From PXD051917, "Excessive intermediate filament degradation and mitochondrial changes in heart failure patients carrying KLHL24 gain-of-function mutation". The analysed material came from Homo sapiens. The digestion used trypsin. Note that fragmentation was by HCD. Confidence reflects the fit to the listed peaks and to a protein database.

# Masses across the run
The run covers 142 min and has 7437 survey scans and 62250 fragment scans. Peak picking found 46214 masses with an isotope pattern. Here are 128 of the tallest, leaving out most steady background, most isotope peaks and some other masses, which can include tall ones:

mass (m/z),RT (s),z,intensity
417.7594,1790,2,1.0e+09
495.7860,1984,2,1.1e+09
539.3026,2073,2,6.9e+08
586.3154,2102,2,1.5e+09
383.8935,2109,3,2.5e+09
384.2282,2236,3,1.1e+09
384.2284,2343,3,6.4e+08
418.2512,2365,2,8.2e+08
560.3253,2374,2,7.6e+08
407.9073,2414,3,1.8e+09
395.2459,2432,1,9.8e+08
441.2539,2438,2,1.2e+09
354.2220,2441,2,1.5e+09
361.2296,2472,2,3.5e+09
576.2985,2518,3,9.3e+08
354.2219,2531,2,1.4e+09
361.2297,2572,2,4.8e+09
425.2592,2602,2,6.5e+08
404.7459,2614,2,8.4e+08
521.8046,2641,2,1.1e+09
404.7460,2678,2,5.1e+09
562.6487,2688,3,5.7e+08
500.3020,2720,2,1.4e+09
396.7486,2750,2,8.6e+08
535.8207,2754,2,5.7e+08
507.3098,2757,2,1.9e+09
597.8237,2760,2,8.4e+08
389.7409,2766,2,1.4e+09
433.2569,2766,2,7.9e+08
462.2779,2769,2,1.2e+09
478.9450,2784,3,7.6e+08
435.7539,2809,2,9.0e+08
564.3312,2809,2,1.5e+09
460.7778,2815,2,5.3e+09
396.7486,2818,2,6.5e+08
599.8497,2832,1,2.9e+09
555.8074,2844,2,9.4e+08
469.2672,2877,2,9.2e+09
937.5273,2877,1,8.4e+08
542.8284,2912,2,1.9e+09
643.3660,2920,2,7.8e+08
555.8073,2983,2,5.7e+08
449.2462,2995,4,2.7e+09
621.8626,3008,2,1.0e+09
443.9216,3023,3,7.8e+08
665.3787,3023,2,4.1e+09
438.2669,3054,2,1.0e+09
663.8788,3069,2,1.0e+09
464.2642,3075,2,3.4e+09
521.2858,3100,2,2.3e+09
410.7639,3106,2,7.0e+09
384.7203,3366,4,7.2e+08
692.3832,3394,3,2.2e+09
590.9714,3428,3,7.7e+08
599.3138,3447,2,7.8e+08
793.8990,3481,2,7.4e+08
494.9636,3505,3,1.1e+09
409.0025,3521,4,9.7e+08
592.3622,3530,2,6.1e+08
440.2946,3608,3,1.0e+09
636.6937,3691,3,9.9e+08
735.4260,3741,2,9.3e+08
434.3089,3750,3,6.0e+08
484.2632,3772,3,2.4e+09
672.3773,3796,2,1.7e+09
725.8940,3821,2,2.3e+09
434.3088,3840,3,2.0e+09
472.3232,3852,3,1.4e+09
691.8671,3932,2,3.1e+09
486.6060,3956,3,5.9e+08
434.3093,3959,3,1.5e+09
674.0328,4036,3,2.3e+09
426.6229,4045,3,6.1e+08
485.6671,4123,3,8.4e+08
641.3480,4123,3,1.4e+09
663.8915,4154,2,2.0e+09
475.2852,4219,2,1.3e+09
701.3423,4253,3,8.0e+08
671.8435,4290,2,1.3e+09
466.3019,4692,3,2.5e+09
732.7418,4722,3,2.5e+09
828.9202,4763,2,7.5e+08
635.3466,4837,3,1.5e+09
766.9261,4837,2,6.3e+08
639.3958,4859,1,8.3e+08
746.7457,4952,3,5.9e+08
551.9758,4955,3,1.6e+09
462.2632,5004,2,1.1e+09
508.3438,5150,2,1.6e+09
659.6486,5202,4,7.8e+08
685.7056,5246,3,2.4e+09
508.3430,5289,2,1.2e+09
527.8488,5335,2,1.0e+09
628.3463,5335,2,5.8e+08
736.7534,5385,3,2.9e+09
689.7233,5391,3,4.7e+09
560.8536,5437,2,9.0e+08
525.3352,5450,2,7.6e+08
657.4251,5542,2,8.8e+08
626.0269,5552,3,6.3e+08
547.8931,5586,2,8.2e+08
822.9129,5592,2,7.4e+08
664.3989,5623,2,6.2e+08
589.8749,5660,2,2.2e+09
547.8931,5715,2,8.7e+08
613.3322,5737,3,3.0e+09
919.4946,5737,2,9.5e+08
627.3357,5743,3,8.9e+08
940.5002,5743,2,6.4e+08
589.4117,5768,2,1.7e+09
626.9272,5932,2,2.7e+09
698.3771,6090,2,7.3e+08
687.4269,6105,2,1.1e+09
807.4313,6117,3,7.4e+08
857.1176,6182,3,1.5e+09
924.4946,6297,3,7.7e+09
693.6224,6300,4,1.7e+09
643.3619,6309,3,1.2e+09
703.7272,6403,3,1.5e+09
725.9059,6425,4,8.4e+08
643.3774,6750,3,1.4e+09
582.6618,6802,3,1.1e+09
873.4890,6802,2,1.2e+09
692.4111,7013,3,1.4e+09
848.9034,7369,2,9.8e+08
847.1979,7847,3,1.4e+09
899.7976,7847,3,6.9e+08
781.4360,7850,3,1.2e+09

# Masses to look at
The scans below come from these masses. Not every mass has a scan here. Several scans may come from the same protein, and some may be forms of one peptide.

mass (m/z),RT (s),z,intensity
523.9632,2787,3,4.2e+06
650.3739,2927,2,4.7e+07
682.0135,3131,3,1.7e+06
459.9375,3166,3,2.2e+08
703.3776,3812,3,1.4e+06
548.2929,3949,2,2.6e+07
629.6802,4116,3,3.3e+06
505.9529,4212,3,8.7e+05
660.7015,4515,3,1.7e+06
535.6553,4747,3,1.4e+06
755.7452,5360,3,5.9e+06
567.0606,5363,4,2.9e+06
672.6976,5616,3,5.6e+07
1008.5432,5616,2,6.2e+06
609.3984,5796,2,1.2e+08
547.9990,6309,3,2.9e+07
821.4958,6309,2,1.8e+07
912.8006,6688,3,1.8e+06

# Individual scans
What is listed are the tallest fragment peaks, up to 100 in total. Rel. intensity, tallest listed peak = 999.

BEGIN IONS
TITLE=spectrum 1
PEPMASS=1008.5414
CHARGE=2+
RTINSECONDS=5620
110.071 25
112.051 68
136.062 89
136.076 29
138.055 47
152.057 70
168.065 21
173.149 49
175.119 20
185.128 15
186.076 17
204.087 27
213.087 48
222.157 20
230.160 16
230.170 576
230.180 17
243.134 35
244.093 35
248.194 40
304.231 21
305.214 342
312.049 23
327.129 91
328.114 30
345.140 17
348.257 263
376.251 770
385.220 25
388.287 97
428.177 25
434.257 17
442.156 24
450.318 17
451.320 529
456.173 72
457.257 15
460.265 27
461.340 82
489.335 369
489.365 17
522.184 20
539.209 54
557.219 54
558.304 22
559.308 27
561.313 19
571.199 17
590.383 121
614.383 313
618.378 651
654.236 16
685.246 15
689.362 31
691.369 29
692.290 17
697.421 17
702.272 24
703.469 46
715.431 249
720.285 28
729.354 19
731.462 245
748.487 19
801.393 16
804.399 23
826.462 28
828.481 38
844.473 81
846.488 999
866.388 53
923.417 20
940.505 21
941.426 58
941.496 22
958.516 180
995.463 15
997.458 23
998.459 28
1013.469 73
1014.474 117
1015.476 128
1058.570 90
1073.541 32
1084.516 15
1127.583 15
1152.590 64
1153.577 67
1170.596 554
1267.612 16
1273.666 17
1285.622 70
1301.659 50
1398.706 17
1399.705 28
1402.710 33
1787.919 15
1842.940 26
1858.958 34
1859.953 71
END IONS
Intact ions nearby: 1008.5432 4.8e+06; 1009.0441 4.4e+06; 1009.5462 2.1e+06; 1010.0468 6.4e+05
Fragment matches:
m/z 451.32: y1 +K[TMTpro]
m/z 614.38: y2 +Y
m/z 715.43: y3 +T
m/z 844.47: y4 +E
m/z 958.52: y5 +N
m/z 1073.54: y6 +D
m/z 1170.60: y7 +P
m/z 1285.62: y8 +D
m/z 1398.71: y9 +L
m/z 376.25: b1 +[TMTpro]-A
m/z 489.34: b2 +L
m/z 618.38: b3 +E
m/z 731.46: b4 +L
m/z 846.49: b5 +D
m/z 1058.57: b7 +PD
m/z 1301.66: b9 +NE
m/z 1402.71: b10 +T
m/z 697.42: y3-H2O
m/z 826.46: y4-H2O
m/z 940.51: y5-H2O
m/z 941.50: y5-NH3
m/z 1152.59: y7-H2O
m/z 1153.58: y7-NH3
m/z 1267.61: y8-H2O
m/z 828.48: b5-H2O
m/z 348.26: a1
m/z 461.34: a2
m/z 590.38: a3
m/z 703.47: a4
m/z 1273.67: a9
m/z 213.09: internal DP
m/z 243.13: internal LE
m/z 244.09: internal NE
m/z 327.13: internal PDN
m/z 328.11: internal DPD
m/z 345.14: internal NET
m/z 442.16: internal DPDN
m/z 456.17: internal PDNE
m/z 557.22: internal PDNET
m/z 720.29: internal PDNETY
m/z 136.08: Y immonium
m/z 305.21: intact tag
m/z 1399.71: y9 isotope
Peptide call: [TMTpro]-ALELDPDNETYK[TMTpro] (very strong, 99%)
From: Small glutamine-rich tetratricopeptide repeat-containing protein alpha (SGTA, O43765)

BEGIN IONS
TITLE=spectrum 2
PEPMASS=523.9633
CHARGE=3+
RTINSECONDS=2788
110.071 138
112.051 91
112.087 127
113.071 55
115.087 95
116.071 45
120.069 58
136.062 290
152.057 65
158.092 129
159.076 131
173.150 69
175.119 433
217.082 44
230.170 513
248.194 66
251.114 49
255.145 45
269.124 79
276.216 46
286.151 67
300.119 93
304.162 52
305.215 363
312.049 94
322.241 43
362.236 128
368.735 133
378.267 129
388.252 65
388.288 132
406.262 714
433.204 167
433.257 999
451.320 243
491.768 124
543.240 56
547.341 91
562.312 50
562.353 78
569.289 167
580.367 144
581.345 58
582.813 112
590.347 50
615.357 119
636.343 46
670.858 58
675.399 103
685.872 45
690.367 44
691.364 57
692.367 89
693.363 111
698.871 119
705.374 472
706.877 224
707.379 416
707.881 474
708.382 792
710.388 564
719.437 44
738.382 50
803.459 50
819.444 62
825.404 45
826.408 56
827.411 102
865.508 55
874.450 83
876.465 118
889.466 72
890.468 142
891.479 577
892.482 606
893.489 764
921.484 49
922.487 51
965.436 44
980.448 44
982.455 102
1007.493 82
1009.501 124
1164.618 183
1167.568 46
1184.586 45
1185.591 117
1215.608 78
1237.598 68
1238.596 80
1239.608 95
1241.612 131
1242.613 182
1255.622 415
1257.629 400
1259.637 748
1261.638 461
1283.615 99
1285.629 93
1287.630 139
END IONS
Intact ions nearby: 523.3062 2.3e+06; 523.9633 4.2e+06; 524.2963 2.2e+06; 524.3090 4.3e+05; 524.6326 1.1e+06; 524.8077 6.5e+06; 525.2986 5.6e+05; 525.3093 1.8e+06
Fragment matches:
m/z 451.32: y1 +K[TMTpro]
m/z 580.37: y2 +E
m/z 368.74: y3++ +R
m/z 865.51: y4 +E
m/z 433.26: y4++
m/z 1164.62: y7 +PSD
m/z 582.81: y7++
m/z 406.26: b1 +[TMTpro]-T
m/z 590.35: b3 +PS
m/z 705.37: b4 +D
m/z 719.44: y3-NH3
m/z 378.27: a1
m/z 562.35: a3
m/z 112.09: R-NH3 immonium
m/z 305.22: intact tag
Peptide call: [TMTpro]-TPSDEREK[TMTpro] (very strong, 99%)
From: Phosphatase and actin regulator 4 (PHACTR4, Q8IZ21)

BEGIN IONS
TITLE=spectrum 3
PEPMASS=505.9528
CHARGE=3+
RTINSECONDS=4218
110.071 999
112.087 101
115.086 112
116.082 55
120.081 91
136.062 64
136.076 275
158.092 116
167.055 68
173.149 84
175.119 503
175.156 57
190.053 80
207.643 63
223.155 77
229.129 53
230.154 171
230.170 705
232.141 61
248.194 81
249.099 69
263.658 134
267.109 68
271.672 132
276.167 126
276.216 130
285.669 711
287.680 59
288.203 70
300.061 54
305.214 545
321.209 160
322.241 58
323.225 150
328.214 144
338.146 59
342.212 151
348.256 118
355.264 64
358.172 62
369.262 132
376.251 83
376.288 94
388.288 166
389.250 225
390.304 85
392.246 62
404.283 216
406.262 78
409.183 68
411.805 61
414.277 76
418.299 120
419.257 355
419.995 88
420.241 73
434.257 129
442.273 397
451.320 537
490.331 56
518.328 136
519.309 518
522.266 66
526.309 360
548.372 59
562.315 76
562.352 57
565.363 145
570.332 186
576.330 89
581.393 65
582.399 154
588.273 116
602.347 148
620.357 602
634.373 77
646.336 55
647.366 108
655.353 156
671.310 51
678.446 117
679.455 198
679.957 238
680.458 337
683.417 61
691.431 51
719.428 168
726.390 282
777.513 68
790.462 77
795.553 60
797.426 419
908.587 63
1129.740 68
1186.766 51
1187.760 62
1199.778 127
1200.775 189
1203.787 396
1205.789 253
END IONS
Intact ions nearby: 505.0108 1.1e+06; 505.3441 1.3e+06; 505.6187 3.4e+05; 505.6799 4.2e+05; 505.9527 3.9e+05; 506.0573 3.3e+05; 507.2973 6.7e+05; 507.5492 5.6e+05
Fragment matches:
m/z 175.12: y1 +R
m/z 276.17: y2 +T
m/z 389.25: y3 +L
m/z 526.31: y4 +H
m/z 263.66: y4++
m/z 655.35: y5 +E
m/z 726.39: y6 +A
m/z 797.43: y7 +A
m/z 404.28: b1 +[TMTpro]-V
m/z 519.31: b2 +D
m/z 620.36: b3 +T
m/z 719.43: b4 +V
m/z 790.46: b5 +A
m/z 158.09: y1-NH3
m/z 602.35: b3-H2O
m/z 376.29: a1
m/z 691.43: a4
m/z 338.15: internal AEH
m/z 409.18: internal AAEH
m/z 110.07: H immonium
m/z 112.09: R-NH3 immonium
m/z 305.21: intact tag
Peptide call: [TMTpro]-VDTVAAEHLTR (very strong, 99%)
From: Ephrin type-B receptor 4 (EPHB4, P54760)

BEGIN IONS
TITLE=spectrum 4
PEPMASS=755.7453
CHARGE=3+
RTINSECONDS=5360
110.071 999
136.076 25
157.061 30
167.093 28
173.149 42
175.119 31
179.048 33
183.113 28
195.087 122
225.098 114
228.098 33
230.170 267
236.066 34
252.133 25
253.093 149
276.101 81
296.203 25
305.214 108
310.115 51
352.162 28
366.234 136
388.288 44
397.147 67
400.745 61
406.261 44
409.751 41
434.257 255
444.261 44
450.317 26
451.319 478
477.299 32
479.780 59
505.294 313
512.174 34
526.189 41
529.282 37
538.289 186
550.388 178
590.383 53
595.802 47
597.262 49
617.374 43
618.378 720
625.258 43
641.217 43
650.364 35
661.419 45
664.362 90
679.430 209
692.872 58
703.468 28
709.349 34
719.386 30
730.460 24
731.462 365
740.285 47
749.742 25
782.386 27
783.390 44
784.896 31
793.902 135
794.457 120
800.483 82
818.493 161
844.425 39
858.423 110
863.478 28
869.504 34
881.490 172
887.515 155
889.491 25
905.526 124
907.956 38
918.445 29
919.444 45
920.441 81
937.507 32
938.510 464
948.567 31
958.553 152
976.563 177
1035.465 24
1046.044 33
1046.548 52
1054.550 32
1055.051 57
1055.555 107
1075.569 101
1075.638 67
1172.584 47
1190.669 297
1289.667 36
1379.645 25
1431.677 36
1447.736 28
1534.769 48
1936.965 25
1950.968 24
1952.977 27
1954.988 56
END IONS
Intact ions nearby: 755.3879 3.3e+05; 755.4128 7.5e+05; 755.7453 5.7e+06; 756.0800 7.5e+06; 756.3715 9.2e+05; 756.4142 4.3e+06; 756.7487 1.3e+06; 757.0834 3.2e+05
Fragment matches:
m/z 451.32: y1 +K[TMTpro]
m/z 550.39: y2 +V
m/z 679.43: y3 +E
m/z 794.46: y4 +D
m/z 881.49: y5 +S
m/z 938.51: y6 +G
m/z 1075.57: y7 +H
m/z 538.29: y7++
m/z 595.80: y8++ +D
m/z 1289.67: y9 +V
m/z 1447.74: y11 +SA
m/z 1534.77: y12 +S
m/z 434.26: b1 +[TMTpro]-E
m/z 505.29: b2 +A
m/z 618.38: b3 +L
m/z 731.46: b4 +L
m/z 818.49: b5 +S
m/z 905.53: b6 +S
m/z 976.56: b7 +A
m/z 1075.64: b8 +V
m/z 664.36: b10++ +DH
m/z 692.87: b11++ +G
m/z 793.90: b13++ +SD
m/z 858.42: b14++ +E
m/z 907.96: b15++ +V
m/z 661.42: y3-H2O
m/z 863.48: y5-H2O
m/z 529.28: y7-H2O++
m/z 1172.58: y8-H2O
m/z 800.48: b5-H2O
m/z 887.52: b6-H2O
m/z 958.55: b7-H2O
m/z 784.90: b13-H2O++
m/z 406.26: a1
m/z 477.30: a2
m/z 590.38: a3
m/z 703.47: a4
m/z 948.57: a7
m/z 749.74: precursor-H2O+++
m/z 167.09: internal HG-CO
m/z 195.09: internal HG
m/z 225.10: internal DH-CO
m/z 253.09: internal DH
m/z 310.12: internal DHG
m/z 352.16: internal VDH
m/z 397.15: internal DHGS
m/z 110.07: H immonium
m/z 305.21: intact tag
Peptide call: [TMTpro]-EALLSSAVDHGSDEVK[TMTpro] (very strong, 99%)
From: T-complex protein 1 subunit beta (CCT2, P78371)

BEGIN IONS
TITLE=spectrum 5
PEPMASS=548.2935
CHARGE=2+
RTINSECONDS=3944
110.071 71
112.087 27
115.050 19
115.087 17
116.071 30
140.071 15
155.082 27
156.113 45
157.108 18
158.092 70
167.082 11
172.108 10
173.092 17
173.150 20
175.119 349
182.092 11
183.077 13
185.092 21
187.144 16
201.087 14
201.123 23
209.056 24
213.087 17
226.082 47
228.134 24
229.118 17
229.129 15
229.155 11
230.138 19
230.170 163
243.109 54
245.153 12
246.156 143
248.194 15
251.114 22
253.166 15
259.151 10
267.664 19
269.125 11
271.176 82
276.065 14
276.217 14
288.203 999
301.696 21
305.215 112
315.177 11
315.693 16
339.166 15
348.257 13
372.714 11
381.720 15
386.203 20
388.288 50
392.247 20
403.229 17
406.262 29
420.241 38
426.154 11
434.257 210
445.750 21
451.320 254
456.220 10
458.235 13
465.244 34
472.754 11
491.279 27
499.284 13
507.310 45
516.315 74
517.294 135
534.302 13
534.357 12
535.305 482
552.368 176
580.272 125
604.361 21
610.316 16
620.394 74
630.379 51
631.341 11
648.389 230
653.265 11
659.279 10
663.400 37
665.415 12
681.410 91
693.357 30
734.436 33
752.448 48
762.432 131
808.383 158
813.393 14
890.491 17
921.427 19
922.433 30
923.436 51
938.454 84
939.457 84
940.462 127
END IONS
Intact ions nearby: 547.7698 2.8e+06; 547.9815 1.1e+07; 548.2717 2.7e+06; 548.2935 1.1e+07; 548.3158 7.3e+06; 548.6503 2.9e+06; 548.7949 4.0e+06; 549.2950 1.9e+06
Fragment matches:
m/z 175.12: y1 +R
m/z 288.20: y2 +I
m/z 403.23: y3 +D
m/z 420.24: b1 +[TMTpro]-D
m/z 491.28: b2 +A
m/z 693.36: b4 +MA
m/z 808.38: b5 +D
m/z 157.11: y1-H2O
m/z 158.09: y1-NH3
m/z 271.18: y2-NH3
m/z 386.20: y3-NH3
m/z 392.25: a1
m/z 112.09: R-NH3 immonium
m/z 305.22: intact tag
Peptide call: [TMTpro]-DAMADIR (strong, 90%)
From: Coiled-coil domain-containing protein 158 (CCDC158, Q5M9N0)

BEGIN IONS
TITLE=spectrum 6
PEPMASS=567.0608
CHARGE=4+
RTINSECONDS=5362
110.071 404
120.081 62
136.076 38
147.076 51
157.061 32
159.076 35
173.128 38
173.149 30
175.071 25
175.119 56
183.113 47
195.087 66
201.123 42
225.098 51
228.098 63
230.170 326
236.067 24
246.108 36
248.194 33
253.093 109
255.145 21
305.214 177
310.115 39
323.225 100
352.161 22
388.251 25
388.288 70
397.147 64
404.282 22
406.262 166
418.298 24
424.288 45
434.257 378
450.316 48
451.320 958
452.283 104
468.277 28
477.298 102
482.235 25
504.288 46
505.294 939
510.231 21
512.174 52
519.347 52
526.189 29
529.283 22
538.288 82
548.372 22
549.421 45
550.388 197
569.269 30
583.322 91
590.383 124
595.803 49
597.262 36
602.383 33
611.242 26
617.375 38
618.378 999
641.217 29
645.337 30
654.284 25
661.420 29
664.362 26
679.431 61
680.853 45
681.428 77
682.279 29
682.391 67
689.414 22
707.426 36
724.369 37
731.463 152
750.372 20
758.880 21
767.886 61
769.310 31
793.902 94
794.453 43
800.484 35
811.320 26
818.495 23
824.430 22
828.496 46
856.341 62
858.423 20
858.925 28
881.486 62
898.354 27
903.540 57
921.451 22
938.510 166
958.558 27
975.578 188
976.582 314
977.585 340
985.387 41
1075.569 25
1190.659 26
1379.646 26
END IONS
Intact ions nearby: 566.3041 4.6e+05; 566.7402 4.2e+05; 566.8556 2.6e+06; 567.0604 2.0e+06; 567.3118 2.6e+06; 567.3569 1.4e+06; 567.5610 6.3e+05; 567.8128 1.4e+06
The same neutral mass as scan 4, in a different charge state and at about the same time. Shared peaks include that scan's y2, y3, y4, y5, y6, y7, y7++ and y8++.
Fragment matches:
m/z 451.32: y1 +K[TMTpro]
m/z 550.39: y2 +V
m/z 679.43: y3 +E
m/z 794.45: y4 +D
m/z 881.49: y5 +S
m/z 938.51: y6 +G
m/z 1075.57: y7 +H
m/z 538.29: y7++
m/z 595.80: y8++ +D
m/z 645.34: y9++ +V
m/z 680.85: y10++ +A
m/z 724.37: y11++ +S
m/z 767.89: y12++ +S
m/z 824.43: y13++ +L
m/z 434.26: b1 +[TMTpro]-E
m/z 505.29: b2 +A
m/z 618.38: b3 +L
m/z 731.46: b4 +L
m/z 818.50: b5 +S
m/z 1190.66: b9
m/z 664.36: b10++ +H
m/z 793.90: b13++ +GSD
m/z 858.42: b14++ +E
m/z 661.42: y3-H2O
m/z 529.28: y7-H2O++
m/z 758.88: y12-H2O++
m/z 800.48: b5-H2O
m/z 958.56: b7-H2O
m/z 406.26: a1
m/z 477.30: a2
m/z 590.38: a3
m/z 147.08: internal SS-CO
m/z 157.06: internal SS-H2O
m/z 159.08: internal SA
m/z 173.13: internal LS-CO
m/z 175.07: internal SS
m/z 183.11: internal LS-H2O
m/z 195.09: internal HG
m/z 201.12: internal LS
m/z 225.10: internal DH-CO
m/z 228.10: internal SSA-H2O
m/z 246.11: internal SSA
m/z 253.09: internal DH
m/z 310.12: internal DHG
m/z 352.16: internal VDH
m/z 397.15: internal DHGS
m/z 110.07: H immonium
m/z 305.21: intact tag
m/z 858.93: b14++ isotope
Peptide call: [TMTpro]-EALLSSAVDHGSDEVK[TMTpro] (very strong, 99%)
From: T-complex protein 1 subunit beta (CCT2, P78371)

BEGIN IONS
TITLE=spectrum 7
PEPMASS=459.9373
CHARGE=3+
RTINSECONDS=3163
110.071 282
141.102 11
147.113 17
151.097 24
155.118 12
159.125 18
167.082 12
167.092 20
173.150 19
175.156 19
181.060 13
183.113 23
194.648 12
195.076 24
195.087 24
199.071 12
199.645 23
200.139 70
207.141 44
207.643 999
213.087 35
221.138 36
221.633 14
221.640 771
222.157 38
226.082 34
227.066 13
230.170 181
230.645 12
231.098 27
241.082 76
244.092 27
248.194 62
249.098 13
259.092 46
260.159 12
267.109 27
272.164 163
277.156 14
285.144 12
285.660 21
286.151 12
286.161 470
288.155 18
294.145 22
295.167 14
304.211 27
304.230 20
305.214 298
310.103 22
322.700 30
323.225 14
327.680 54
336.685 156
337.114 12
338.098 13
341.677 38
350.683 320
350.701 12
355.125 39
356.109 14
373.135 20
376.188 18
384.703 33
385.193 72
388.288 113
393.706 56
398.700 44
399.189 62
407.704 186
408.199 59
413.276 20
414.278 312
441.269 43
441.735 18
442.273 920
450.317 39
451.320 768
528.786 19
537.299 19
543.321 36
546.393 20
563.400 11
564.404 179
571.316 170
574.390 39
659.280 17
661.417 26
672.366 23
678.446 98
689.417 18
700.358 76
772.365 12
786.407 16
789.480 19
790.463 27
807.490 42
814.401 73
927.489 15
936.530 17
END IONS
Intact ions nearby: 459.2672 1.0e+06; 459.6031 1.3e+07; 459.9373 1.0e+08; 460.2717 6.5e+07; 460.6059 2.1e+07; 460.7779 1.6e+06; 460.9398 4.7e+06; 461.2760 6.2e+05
Fragment matches:
m/z 451.32: y1 +K[TMTpro]
m/z 807.49: y5
m/z 936.53: y6 +E
m/z 442.27: b1 +[TMTpro]-H
m/z 221.64: b1++
m/z 571.32: b2 +E
m/z 286.16: b2++
m/z 927.49: b6
m/z 789.48: y5-H2O
m/z 790.46: y5-NH3
m/z 277.16: b2-H2O++
m/z 414.28: a1
m/z 543.32: a2
m/z 110.07: H immonium
m/z 305.21: intact tag
Peptide call: [TMTpro]-HEGIADK[TMTpro] (very weak, 25%) or [TMTpro]-HEGLADK[TMTpro] (very weak, 25%)
Leucine and isoleucine cannot be told apart here.
From: Autophagy-related protein 2 homolog A (ATG2A, Q2TAZ0) (or a close relative), if the peptide is right

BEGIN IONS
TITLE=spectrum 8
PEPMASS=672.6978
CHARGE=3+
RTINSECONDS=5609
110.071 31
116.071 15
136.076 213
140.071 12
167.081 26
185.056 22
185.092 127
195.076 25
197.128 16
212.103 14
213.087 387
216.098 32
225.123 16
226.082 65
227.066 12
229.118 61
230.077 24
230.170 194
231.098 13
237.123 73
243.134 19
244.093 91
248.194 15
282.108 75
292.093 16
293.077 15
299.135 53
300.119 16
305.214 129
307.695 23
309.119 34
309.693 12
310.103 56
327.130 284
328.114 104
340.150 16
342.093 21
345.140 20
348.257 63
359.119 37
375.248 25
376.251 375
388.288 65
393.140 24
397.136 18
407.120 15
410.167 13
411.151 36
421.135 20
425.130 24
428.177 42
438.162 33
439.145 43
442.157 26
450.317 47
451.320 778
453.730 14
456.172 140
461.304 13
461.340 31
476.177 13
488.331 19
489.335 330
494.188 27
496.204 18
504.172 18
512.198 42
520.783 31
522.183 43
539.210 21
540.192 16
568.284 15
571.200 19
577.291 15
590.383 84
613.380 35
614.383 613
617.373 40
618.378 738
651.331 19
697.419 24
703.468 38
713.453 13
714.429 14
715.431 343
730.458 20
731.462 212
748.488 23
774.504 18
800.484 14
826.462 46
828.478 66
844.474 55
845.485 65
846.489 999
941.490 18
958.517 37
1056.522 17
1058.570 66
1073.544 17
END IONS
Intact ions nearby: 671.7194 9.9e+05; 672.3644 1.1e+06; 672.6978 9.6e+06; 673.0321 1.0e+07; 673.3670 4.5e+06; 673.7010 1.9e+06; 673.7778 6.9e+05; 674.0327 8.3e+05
The same neutral mass as scan 1, in a different charge state and at about the same time. Shared peaks include that scan's b5, b7, y1, y2, y3, y4, y5 and y6.
Fragment matches:
m/z 451.32: y1 +K[TMTpro]
m/z 614.38: y2 +Y
m/z 307.70: y2++
m/z 715.43: y3 +T
m/z 844.47: y4 +E
m/z 958.52: y5 +N
m/z 1073.54: y6 +D
m/z 376.25: b1 +[TMTpro]-A
m/z 489.34: b2 +L
m/z 618.38: b3 +E
m/z 731.46: b4 +L
m/z 846.49: b5 +D
m/z 1058.57: b7 +PD
m/z 697.42: y3-H2O
m/z 826.46: y4-H2O
m/z 941.49: y5-NH3
m/z 1056.52: y6-NH3
m/z 577.29: y7-NH3++
m/z 713.45: b4-H2O
m/z 828.48: b5-H2O
m/z 348.26: a1
m/z 461.34: a2
m/z 590.38: a3
m/z 703.47: a4
m/z 185.09: internal DP-CO
m/z 213.09: internal DP
m/z 216.10: internal NE-CO
m/z 225.12: internal LE-H2O
m/z 226.08: internal NE-H2O
m/z 229.12: internal LD
m/z 230.08: internal DN
m/z 231.10: internal ET
m/z 243.13: internal LE
m/z 244.09: internal NE
m/z 327.13: internal PDN
m/z 328.11: internal DPD
m/z 345.14: internal NET
m/z 359.12: internal DNE
m/z 442.16: internal DPDN
m/z 456.17: internal PDNE
m/z 136.08: Y immonium
m/z 305.21: intact tag
Peptide call: [TMTpro]-ALELDPDNETYK[TMTpro] (very strong, 99%)
From: Small glutamine-rich tetratricopeptide repeat-containing protein alpha (SGTA, O43765)

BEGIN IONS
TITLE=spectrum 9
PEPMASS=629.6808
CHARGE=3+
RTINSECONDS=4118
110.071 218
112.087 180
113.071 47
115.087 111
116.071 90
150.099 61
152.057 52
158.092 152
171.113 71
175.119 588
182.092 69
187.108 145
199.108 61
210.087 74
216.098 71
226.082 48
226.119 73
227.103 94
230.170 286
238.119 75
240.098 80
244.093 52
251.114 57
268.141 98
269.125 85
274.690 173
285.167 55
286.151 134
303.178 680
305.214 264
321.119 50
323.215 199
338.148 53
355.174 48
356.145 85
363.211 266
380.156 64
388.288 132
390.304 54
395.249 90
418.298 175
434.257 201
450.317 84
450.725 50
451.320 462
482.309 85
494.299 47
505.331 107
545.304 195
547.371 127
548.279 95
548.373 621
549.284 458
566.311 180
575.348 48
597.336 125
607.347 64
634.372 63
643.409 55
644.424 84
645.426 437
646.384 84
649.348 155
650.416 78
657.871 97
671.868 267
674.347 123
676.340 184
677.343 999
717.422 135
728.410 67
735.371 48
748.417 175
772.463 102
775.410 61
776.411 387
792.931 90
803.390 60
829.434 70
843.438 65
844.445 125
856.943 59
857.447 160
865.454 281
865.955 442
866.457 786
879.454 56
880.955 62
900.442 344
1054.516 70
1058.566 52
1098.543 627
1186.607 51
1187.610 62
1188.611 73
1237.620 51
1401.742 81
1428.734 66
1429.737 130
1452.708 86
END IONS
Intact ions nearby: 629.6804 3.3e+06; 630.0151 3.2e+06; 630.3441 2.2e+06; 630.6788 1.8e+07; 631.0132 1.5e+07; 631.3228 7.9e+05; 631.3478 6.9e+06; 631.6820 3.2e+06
Fragment matches:
m/z 175.12: y1 +R
m/z 303.18: y2 +Q
m/z 545.30: y4 +LE
m/z 674.35: y5 +E
m/z 803.39: y6 +E
m/z 900.44: y7 +P
m/z 450.73: y7++
m/z 1098.54: y9 +PT
m/z 735.37: y12++ +SQR
m/z 418.30: b1 +[TMTpro]-L
m/z 505.33: b2 +S
m/z 395.25: b4++ +QR
m/z 494.30: b6++ +PT
m/z 607.35: b8++ +PE
m/z 671.87: b9++ +E
m/z 728.41: b10++ +L
m/z 792.93: b11++ +E
m/z 158.09: y1-NH3
m/z 285.17: y2-H2O
m/z 286.15: y2-NH3
m/z 1237.62: y10-NH3
m/z 1452.71: y12-NH3
m/z 772.46: b4-NH3
m/z 390.30: a1
m/z 356.15: internal PEE
m/z 112.09: R-NH3 immonium
m/z 305.21: intact tag
Peptide call: [TMTpro]-LSQRPTPEELEQR (very strong, 99%)
From: Phosphatase and actin regulator 4 (PHACTR4, Q8IZ21)

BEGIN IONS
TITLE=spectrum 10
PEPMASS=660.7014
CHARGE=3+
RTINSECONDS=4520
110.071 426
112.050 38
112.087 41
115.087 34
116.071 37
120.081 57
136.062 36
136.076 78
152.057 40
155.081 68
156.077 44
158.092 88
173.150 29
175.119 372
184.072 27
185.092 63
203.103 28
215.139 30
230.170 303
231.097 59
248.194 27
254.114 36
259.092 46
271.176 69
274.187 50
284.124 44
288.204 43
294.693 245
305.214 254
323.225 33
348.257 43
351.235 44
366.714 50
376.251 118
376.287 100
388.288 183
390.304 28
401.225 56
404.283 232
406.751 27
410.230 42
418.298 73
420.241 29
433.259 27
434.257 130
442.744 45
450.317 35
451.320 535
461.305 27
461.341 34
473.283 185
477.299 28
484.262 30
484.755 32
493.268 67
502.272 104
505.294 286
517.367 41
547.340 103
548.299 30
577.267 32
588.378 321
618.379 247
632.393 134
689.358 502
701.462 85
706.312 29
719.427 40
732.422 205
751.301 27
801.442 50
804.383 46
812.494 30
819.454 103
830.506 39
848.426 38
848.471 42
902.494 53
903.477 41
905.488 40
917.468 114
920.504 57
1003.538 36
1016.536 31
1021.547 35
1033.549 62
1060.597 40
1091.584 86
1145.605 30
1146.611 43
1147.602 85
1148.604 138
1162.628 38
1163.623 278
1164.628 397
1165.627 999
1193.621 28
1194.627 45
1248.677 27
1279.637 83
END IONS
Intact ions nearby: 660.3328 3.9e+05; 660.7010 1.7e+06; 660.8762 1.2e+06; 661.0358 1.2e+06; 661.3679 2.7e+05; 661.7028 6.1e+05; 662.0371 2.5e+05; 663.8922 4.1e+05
Fragment matches:
m/z 451.32: y1 +K[TMTpro]
m/z 588.38: y2 +H
m/z 294.69: y2++
m/z 701.46: y3 +L
m/z 351.24: y3++
m/z 830.51: y4 +E
m/z 1060.60: y6 +TE
m/z 1248.68: y8 +ST
m/z 376.25: b1 +[TMTpro]-A
m/z 505.29: b2 +E
m/z 618.38: b3 +L
m/z 732.42: b4 +N
m/z 819.45: b5 +S
m/z 920.50: b6 +T
m/z 1021.55: b7 +T
m/z 1279.64: b9 +EE
m/z 812.49: y4-H2O
m/z 406.75: y4-H2O++
m/z 801.44: b5-H2O
m/z 902.49: b6-H2O
m/z 903.48: b6-NH3
m/z 1003.54: b7-H2O
m/z 348.26: a1
m/z 477.30: a2
m/z 110.07: H immonium
m/z 305.21: intact tag
Peptide call: [TMTpro]-AELNSTTEELHK[TMTpro] (very strong, 99%)
From: Kinesin-like protein KIF20A (KIF20A, O95235)

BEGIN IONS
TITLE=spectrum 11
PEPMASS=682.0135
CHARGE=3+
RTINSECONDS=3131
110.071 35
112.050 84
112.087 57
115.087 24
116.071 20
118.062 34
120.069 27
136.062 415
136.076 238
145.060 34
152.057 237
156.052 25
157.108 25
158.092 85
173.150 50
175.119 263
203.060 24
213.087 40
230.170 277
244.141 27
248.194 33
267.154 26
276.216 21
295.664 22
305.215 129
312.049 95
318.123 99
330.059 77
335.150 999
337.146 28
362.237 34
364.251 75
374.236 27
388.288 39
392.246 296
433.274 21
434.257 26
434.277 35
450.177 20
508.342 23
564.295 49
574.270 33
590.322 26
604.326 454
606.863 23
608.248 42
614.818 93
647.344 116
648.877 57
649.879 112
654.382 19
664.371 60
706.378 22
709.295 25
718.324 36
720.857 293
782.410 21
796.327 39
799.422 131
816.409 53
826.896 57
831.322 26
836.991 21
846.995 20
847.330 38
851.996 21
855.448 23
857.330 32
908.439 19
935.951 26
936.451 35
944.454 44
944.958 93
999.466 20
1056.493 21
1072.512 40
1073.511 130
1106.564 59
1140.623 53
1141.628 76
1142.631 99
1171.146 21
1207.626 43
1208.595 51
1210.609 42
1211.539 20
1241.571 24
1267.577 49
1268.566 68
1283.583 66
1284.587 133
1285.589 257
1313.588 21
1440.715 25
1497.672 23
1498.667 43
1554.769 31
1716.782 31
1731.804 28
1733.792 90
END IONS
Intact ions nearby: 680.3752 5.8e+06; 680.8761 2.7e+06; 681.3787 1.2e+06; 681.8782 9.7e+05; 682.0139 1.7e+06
Fragment matches:
m/z 175.12: y1 +R
m/z 335.15: y2 +C[Carbamidomethyl]
m/z 450.18: y3 +D
m/z 608.25: y5 +GT
m/z 709.30: y6 +T
m/z 796.33: y7 +S
m/z 614.82: y8++ +K[TMTpro]
m/z 1440.72: y10 +PD
m/z 720.86: y10++
m/z 826.90: y12++ +PD
m/z 392.25: b1 +[TMTpro]-S
m/z 604.33: b3 +PD
m/z 816.41: b5 +PD
m/z 855.45: b11++
m/z 157.11: y1-H2O
m/z 158.09: y1-NH3
m/z 318.12: y2-NH3
m/z 1210.61: y8-H2O
m/z 364.25: a1
m/z 112.09: R-NH3 immonium
m/z 305.22: intact tag
Peptide call: [TMTpro]-SPDPDK[TMTpro]STGTDC[Carbamidomethyl]R (very strong, 99%)
From: Terminal uridylyltransferase 4 (TUT4, Q5TAX3)

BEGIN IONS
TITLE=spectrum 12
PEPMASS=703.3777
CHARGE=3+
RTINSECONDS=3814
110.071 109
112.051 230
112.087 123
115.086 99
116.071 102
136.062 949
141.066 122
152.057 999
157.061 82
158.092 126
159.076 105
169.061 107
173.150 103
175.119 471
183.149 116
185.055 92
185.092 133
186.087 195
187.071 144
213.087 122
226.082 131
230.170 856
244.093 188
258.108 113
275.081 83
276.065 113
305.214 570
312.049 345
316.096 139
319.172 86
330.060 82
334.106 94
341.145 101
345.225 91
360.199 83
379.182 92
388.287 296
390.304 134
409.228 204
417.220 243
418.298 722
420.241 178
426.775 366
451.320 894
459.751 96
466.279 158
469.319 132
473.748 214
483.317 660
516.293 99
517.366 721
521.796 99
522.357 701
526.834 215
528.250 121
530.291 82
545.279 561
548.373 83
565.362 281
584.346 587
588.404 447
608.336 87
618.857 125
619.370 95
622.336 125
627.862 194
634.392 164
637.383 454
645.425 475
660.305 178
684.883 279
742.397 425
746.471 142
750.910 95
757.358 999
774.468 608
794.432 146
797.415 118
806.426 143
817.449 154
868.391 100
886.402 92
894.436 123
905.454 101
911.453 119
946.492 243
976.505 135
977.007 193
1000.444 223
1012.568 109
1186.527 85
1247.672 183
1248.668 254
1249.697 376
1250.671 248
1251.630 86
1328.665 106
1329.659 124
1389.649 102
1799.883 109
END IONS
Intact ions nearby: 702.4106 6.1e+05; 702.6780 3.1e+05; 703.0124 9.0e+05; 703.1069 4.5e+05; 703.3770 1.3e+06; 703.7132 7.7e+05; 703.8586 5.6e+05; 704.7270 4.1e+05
Fragment matches:
m/z 451.32: y1 +K[TMTpro]
m/z 565.36: y3 +GG
m/z 794.43: y6 +GGD
m/z 817.45: b5
m/z 409.23: b5++
m/z 946.49: b6 +E
m/z 473.75: b6++
m/z 530.29: b7++ +L
m/z 622.34: b9++ +PS
m/z 112.09: R-NH3 immonium
m/z 305.21: intact tag
Peptide call: [TMTpro]-GRSPDELPSAGGDGGK[TMTpro] (strong, 90%)
From: Protein diaphanous homolog 1 (DIAPH1, O60610)
Another precursor seems to contribute: [TMTpro]-LVAGEM[Oxidation]GQNEPDQGGQR (3+, m/z 702.68): y1 175.12, y3 360.20, y4 417.22, b2 517.37, y5 545.28, b3 588.40, b4 645.43, y6 660.31, y7 757.36, b5 774.47, y8 886.40, y9 1000.44

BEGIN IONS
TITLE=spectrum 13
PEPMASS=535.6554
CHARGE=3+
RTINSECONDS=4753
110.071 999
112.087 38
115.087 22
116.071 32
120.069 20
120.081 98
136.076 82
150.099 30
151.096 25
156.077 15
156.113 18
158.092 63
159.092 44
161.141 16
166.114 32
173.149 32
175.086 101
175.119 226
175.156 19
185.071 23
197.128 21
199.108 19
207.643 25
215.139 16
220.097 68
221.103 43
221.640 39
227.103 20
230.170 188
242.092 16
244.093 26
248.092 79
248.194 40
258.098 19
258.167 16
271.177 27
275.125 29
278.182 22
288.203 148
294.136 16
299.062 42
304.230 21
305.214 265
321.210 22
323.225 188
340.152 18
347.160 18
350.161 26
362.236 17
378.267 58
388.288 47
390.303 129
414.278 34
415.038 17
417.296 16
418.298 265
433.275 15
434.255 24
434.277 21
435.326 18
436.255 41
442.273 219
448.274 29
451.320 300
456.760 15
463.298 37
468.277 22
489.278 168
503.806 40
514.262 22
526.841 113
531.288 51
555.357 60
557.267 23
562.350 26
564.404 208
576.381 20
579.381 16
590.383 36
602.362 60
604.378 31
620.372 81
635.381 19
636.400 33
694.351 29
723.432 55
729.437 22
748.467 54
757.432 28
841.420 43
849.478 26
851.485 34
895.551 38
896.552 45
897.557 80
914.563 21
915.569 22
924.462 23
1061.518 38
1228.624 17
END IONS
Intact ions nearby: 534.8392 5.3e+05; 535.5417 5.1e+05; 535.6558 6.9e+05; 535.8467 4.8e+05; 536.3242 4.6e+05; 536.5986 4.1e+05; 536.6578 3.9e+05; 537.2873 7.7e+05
Fragment matches:
m/z 451.32: y1 +K[TMTpro]
m/z 564.40: y2 +I
m/z 442.27: b1 +[TMTpro]-H
m/z 221.64: b1++
m/z 555.36: b2 +I
m/z 278.18: b2++
m/z 456.76: b5++ +IED
m/z 414.28: a1
m/z 110.07: H immonium
m/z 305.21: intact tag
Peptide call: [TMTpro]-HIIEDEIK[TMTpro] (strong, 90%)
From: Adenomatous polyposis coli protein (APC, P25054)

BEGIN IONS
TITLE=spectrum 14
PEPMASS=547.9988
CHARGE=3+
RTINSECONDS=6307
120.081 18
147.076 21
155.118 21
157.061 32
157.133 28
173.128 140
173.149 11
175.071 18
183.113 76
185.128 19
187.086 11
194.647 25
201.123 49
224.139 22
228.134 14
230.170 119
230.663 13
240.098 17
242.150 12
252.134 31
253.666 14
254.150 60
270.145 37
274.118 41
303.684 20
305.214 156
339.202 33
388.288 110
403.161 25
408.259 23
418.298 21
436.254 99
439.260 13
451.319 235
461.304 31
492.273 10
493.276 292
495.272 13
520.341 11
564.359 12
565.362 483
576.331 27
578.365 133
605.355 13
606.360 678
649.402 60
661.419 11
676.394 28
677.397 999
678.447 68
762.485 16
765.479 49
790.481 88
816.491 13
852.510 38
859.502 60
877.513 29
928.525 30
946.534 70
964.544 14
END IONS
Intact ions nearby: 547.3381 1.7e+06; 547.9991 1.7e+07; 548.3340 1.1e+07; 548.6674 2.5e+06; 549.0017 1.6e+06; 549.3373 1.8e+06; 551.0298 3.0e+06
Fragment matches:
m/z 451.32: y1 +K[TMTpro]
m/z 565.36: y2 +N
m/z 678.45: y3 +L
m/z 765.48: y4 +S
m/z 852.51: y5 +S
m/z 436.25: b1 +[TMTpro]-M
m/z 493.28: b2 +G
m/z 606.36: b3 +L
m/z 677.40: b4 +A
m/z 790.48: b5 +L
m/z 877.51: b6 +S
m/z 964.54: b7 +S
m/z 661.42: y3-NH3
m/z 859.50: b6-H2O
m/z 946.53: b7-H2O
m/z 408.26: a1
m/z 578.37: a3
m/z 649.40: a4
m/z 762.49: a5
m/z 147.08: internal SS-CO
m/z 157.06: internal SS-H2O
m/z 157.13: internal LA-CO
m/z 173.13: internal LS-CO
m/z 175.07: internal SS
m/z 183.11: internal LS-H2O
m/z 185.13: internal LA
m/z 201.12: internal LS
m/z 228.13: internal LN
m/z 242.15: internal GLA
m/z 305.21: intact tag
Peptide call: [TMTpro]-MGLALSSLNK[TMTpro] (very strong, 99%)
From: Small glutamine-rich tetratricopeptide repeat-containing protein alpha (SGTA, O43765)

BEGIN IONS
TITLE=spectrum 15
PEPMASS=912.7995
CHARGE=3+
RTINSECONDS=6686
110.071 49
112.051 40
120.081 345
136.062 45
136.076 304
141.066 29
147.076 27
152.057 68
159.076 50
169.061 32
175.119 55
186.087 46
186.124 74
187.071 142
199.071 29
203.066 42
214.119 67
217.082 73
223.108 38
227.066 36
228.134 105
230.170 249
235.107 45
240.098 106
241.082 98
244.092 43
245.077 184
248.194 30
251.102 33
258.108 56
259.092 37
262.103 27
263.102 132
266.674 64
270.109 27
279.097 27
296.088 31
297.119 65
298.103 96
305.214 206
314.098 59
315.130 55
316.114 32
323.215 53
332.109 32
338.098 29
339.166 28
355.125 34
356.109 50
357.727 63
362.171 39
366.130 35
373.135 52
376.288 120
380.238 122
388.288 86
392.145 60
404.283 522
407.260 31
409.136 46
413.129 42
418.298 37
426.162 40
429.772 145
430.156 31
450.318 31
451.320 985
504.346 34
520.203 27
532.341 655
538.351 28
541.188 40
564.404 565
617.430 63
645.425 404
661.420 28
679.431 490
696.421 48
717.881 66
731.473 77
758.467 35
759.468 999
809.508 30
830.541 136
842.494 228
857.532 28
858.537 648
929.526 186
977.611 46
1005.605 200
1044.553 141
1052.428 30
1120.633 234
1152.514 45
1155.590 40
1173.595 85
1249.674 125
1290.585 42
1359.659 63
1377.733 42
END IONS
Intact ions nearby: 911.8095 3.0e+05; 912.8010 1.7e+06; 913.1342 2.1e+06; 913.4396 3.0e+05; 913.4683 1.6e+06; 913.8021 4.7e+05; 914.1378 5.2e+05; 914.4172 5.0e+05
Fragment matches:
m/z 451.32: y1 +K[TMTpro]
m/z 564.40: y2 +L
m/z 679.43: y3 +D
m/z 842.49: y4 +Y
m/z 929.53: y5 +S
m/z 1044.55: y6 +D
m/z 1173.60: y7 +E
m/z 1359.66: y9 +GE
m/z 404.28: b1 +[TMTpro]-V
m/z 532.34: b2 +Q
m/z 645.43: b3 +L
m/z 759.47: b4 +N
m/z 858.54: b5 +V
m/z 1005.61: b6 +F
m/z 1120.63: b7 +D
m/z 1249.67: b8 +E
m/z 1377.73: b9 +Q
m/z 661.42: y3-H2O
m/z 1155.59: y7-H2O
m/z 376.29: a1
m/z 504.35: a2
m/z 617.43: a3
m/z 731.47: a4
m/z 830.54: a5
m/z 977.61: a6
m/z 159.08: internal GE-CO
m/z 169.06: internal GE-H2O
m/z 186.09: internal QG
m/z 186.12: internal NV-CO
m/z 187.07: internal GE
m/z 203.07: internal DS
m/z 214.12: internal NV
m/z 217.08: internal DE-CO
m/z 223.11: internal SY-CO
m/z 227.07: internal DE-H2O
m/z 228.13: internal LN
m/z 235.11: internal FD-CO
m/z 240.10: internal EQ-H2O
m/z 241.08: internal EE-H2O
m/z 245.08: internal DE
m/z 251.10: internal SY
m/z 258.11: internal EQ
m/z 259.09: internal EE
m/z 263.10: internal FD
m/z 279.10: internal YD
m/z 297.12: internal EQG-H2O
m/z 298.10: internal GEE-H2O
m/z 314.10: internal EDS-H2O
m/z 315.13: internal EQG
m/z 316.11: internal GEE
m/z 332.11: internal EDS
m/z 355.13: internal DEQ-H2O
m/z 362.17: internal VFD
m/z 366.13: internal DSY
m/z 373.14: internal DEQ
m/z 392.15: internal FDE
m/z 430.16: internal DEQG
m/z 520.20: internal FDEQ
m/z 120.08: F immonium
m/z 136.08: Y immonium
m/z 305.21: intact tag
Peptide call: [TMTpro]-VQLNVFDEQGEEDSYDLK[TMTpro] (very strong, 99%)
From: Protein diaphanous homolog 1 (DIAPH1, O60610)

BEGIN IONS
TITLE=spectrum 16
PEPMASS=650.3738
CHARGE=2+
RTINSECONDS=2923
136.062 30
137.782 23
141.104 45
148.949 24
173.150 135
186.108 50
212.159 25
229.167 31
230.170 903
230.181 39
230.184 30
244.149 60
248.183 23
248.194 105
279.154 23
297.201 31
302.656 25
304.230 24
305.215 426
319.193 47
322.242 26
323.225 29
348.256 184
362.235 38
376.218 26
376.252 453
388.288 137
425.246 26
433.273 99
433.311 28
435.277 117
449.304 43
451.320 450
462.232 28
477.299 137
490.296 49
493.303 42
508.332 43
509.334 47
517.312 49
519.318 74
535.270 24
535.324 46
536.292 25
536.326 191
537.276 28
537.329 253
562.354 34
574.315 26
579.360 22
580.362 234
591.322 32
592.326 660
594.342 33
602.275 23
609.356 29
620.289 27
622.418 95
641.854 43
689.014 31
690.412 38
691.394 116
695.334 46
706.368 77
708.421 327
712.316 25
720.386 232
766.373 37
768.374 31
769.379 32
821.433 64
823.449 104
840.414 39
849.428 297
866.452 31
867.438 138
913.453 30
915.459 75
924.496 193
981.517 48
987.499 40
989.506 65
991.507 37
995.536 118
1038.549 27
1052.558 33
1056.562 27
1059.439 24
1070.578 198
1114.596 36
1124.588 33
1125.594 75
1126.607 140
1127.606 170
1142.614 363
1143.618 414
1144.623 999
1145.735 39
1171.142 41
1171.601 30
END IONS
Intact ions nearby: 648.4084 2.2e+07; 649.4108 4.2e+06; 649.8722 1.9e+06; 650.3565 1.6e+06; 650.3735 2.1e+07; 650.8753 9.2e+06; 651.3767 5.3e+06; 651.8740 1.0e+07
Fragment matches: -
Peptide call: no confident match

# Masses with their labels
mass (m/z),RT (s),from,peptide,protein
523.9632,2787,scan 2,[TMTpro]-TPSDEREK[TMTpro],PHACTR4
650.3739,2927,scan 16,unassigned,-
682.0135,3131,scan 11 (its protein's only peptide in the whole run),[TMTpro]-SPDPDK[TMTpro]STGTDC[Carbamidomethyl]R,TUT4 (rests on one peptide)
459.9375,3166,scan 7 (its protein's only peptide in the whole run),[TMTpro]-HEGIADK[TMTpro] (only a guess),"ATG2A (or a close relative), if the peptide is right (rests on one peptide)"
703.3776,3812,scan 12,[TMTpro]-GRSPDELPSAGGDGGK[TMTpro],DIAPH1
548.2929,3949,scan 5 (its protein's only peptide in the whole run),[TMTpro]-DAMADIR,CCDC158 (rests on one peptide)
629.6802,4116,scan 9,[TMTpro]-LSQRPTPEELEQR,PHACTR4
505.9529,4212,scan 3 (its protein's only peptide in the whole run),[TMTpro]-VDTVAAEHLTR,EPHB4 (rests on one peptide)
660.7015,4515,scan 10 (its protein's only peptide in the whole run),[TMTpro]-AELNSTTEELHK[TMTpro],KIF20A (rests on one peptide)
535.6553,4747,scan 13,[TMTpro]-HIIEDEIK[TMTpro],APC
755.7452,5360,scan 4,[TMTpro]-EALLSSAVDHGSDEVK[TMTpro],CCT2
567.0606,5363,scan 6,[TMTpro]-EALLSSAVDHGSDEVK[TMTpro],CCT2
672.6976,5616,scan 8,[TMTpro]-ALELDPDNETYK[TMTpro],SGTA
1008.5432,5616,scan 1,[TMTpro]-ALELDPDNETYK[TMTpro],SGTA
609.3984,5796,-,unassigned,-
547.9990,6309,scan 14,[TMTpro]-MGLALSSLNK[TMTpro],SGTA
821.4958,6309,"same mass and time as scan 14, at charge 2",[TMTpro]-MGLALSSLNK[TMTpro],SGTA
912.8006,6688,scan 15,[TMTpro]-VQLNVFDEQGEEDSYDLK[TMTpro],DIAPH1

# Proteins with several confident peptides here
- Scans 1, 8 and 14: 2 peptides of Small glutamine-rich tetratricopeptide repeat-containing protein alpha (SGTA, O43765). These scans cover residues 165-174 and 185-196 of its 313 residues.
- Scans 2 and 9: 2 peptides of Phosphatase and actin regulator 4 (PHACTR4, Q8IZ21). These scans cover residues 318-325 and 589-601 of its 702 residues.
- Scans 12 and 15: 2 peptides of Protein diaphanous homolog 1 (DIAPH1, O60610). These scans cover residues 20-35 and 360-377 of its 1272 residues.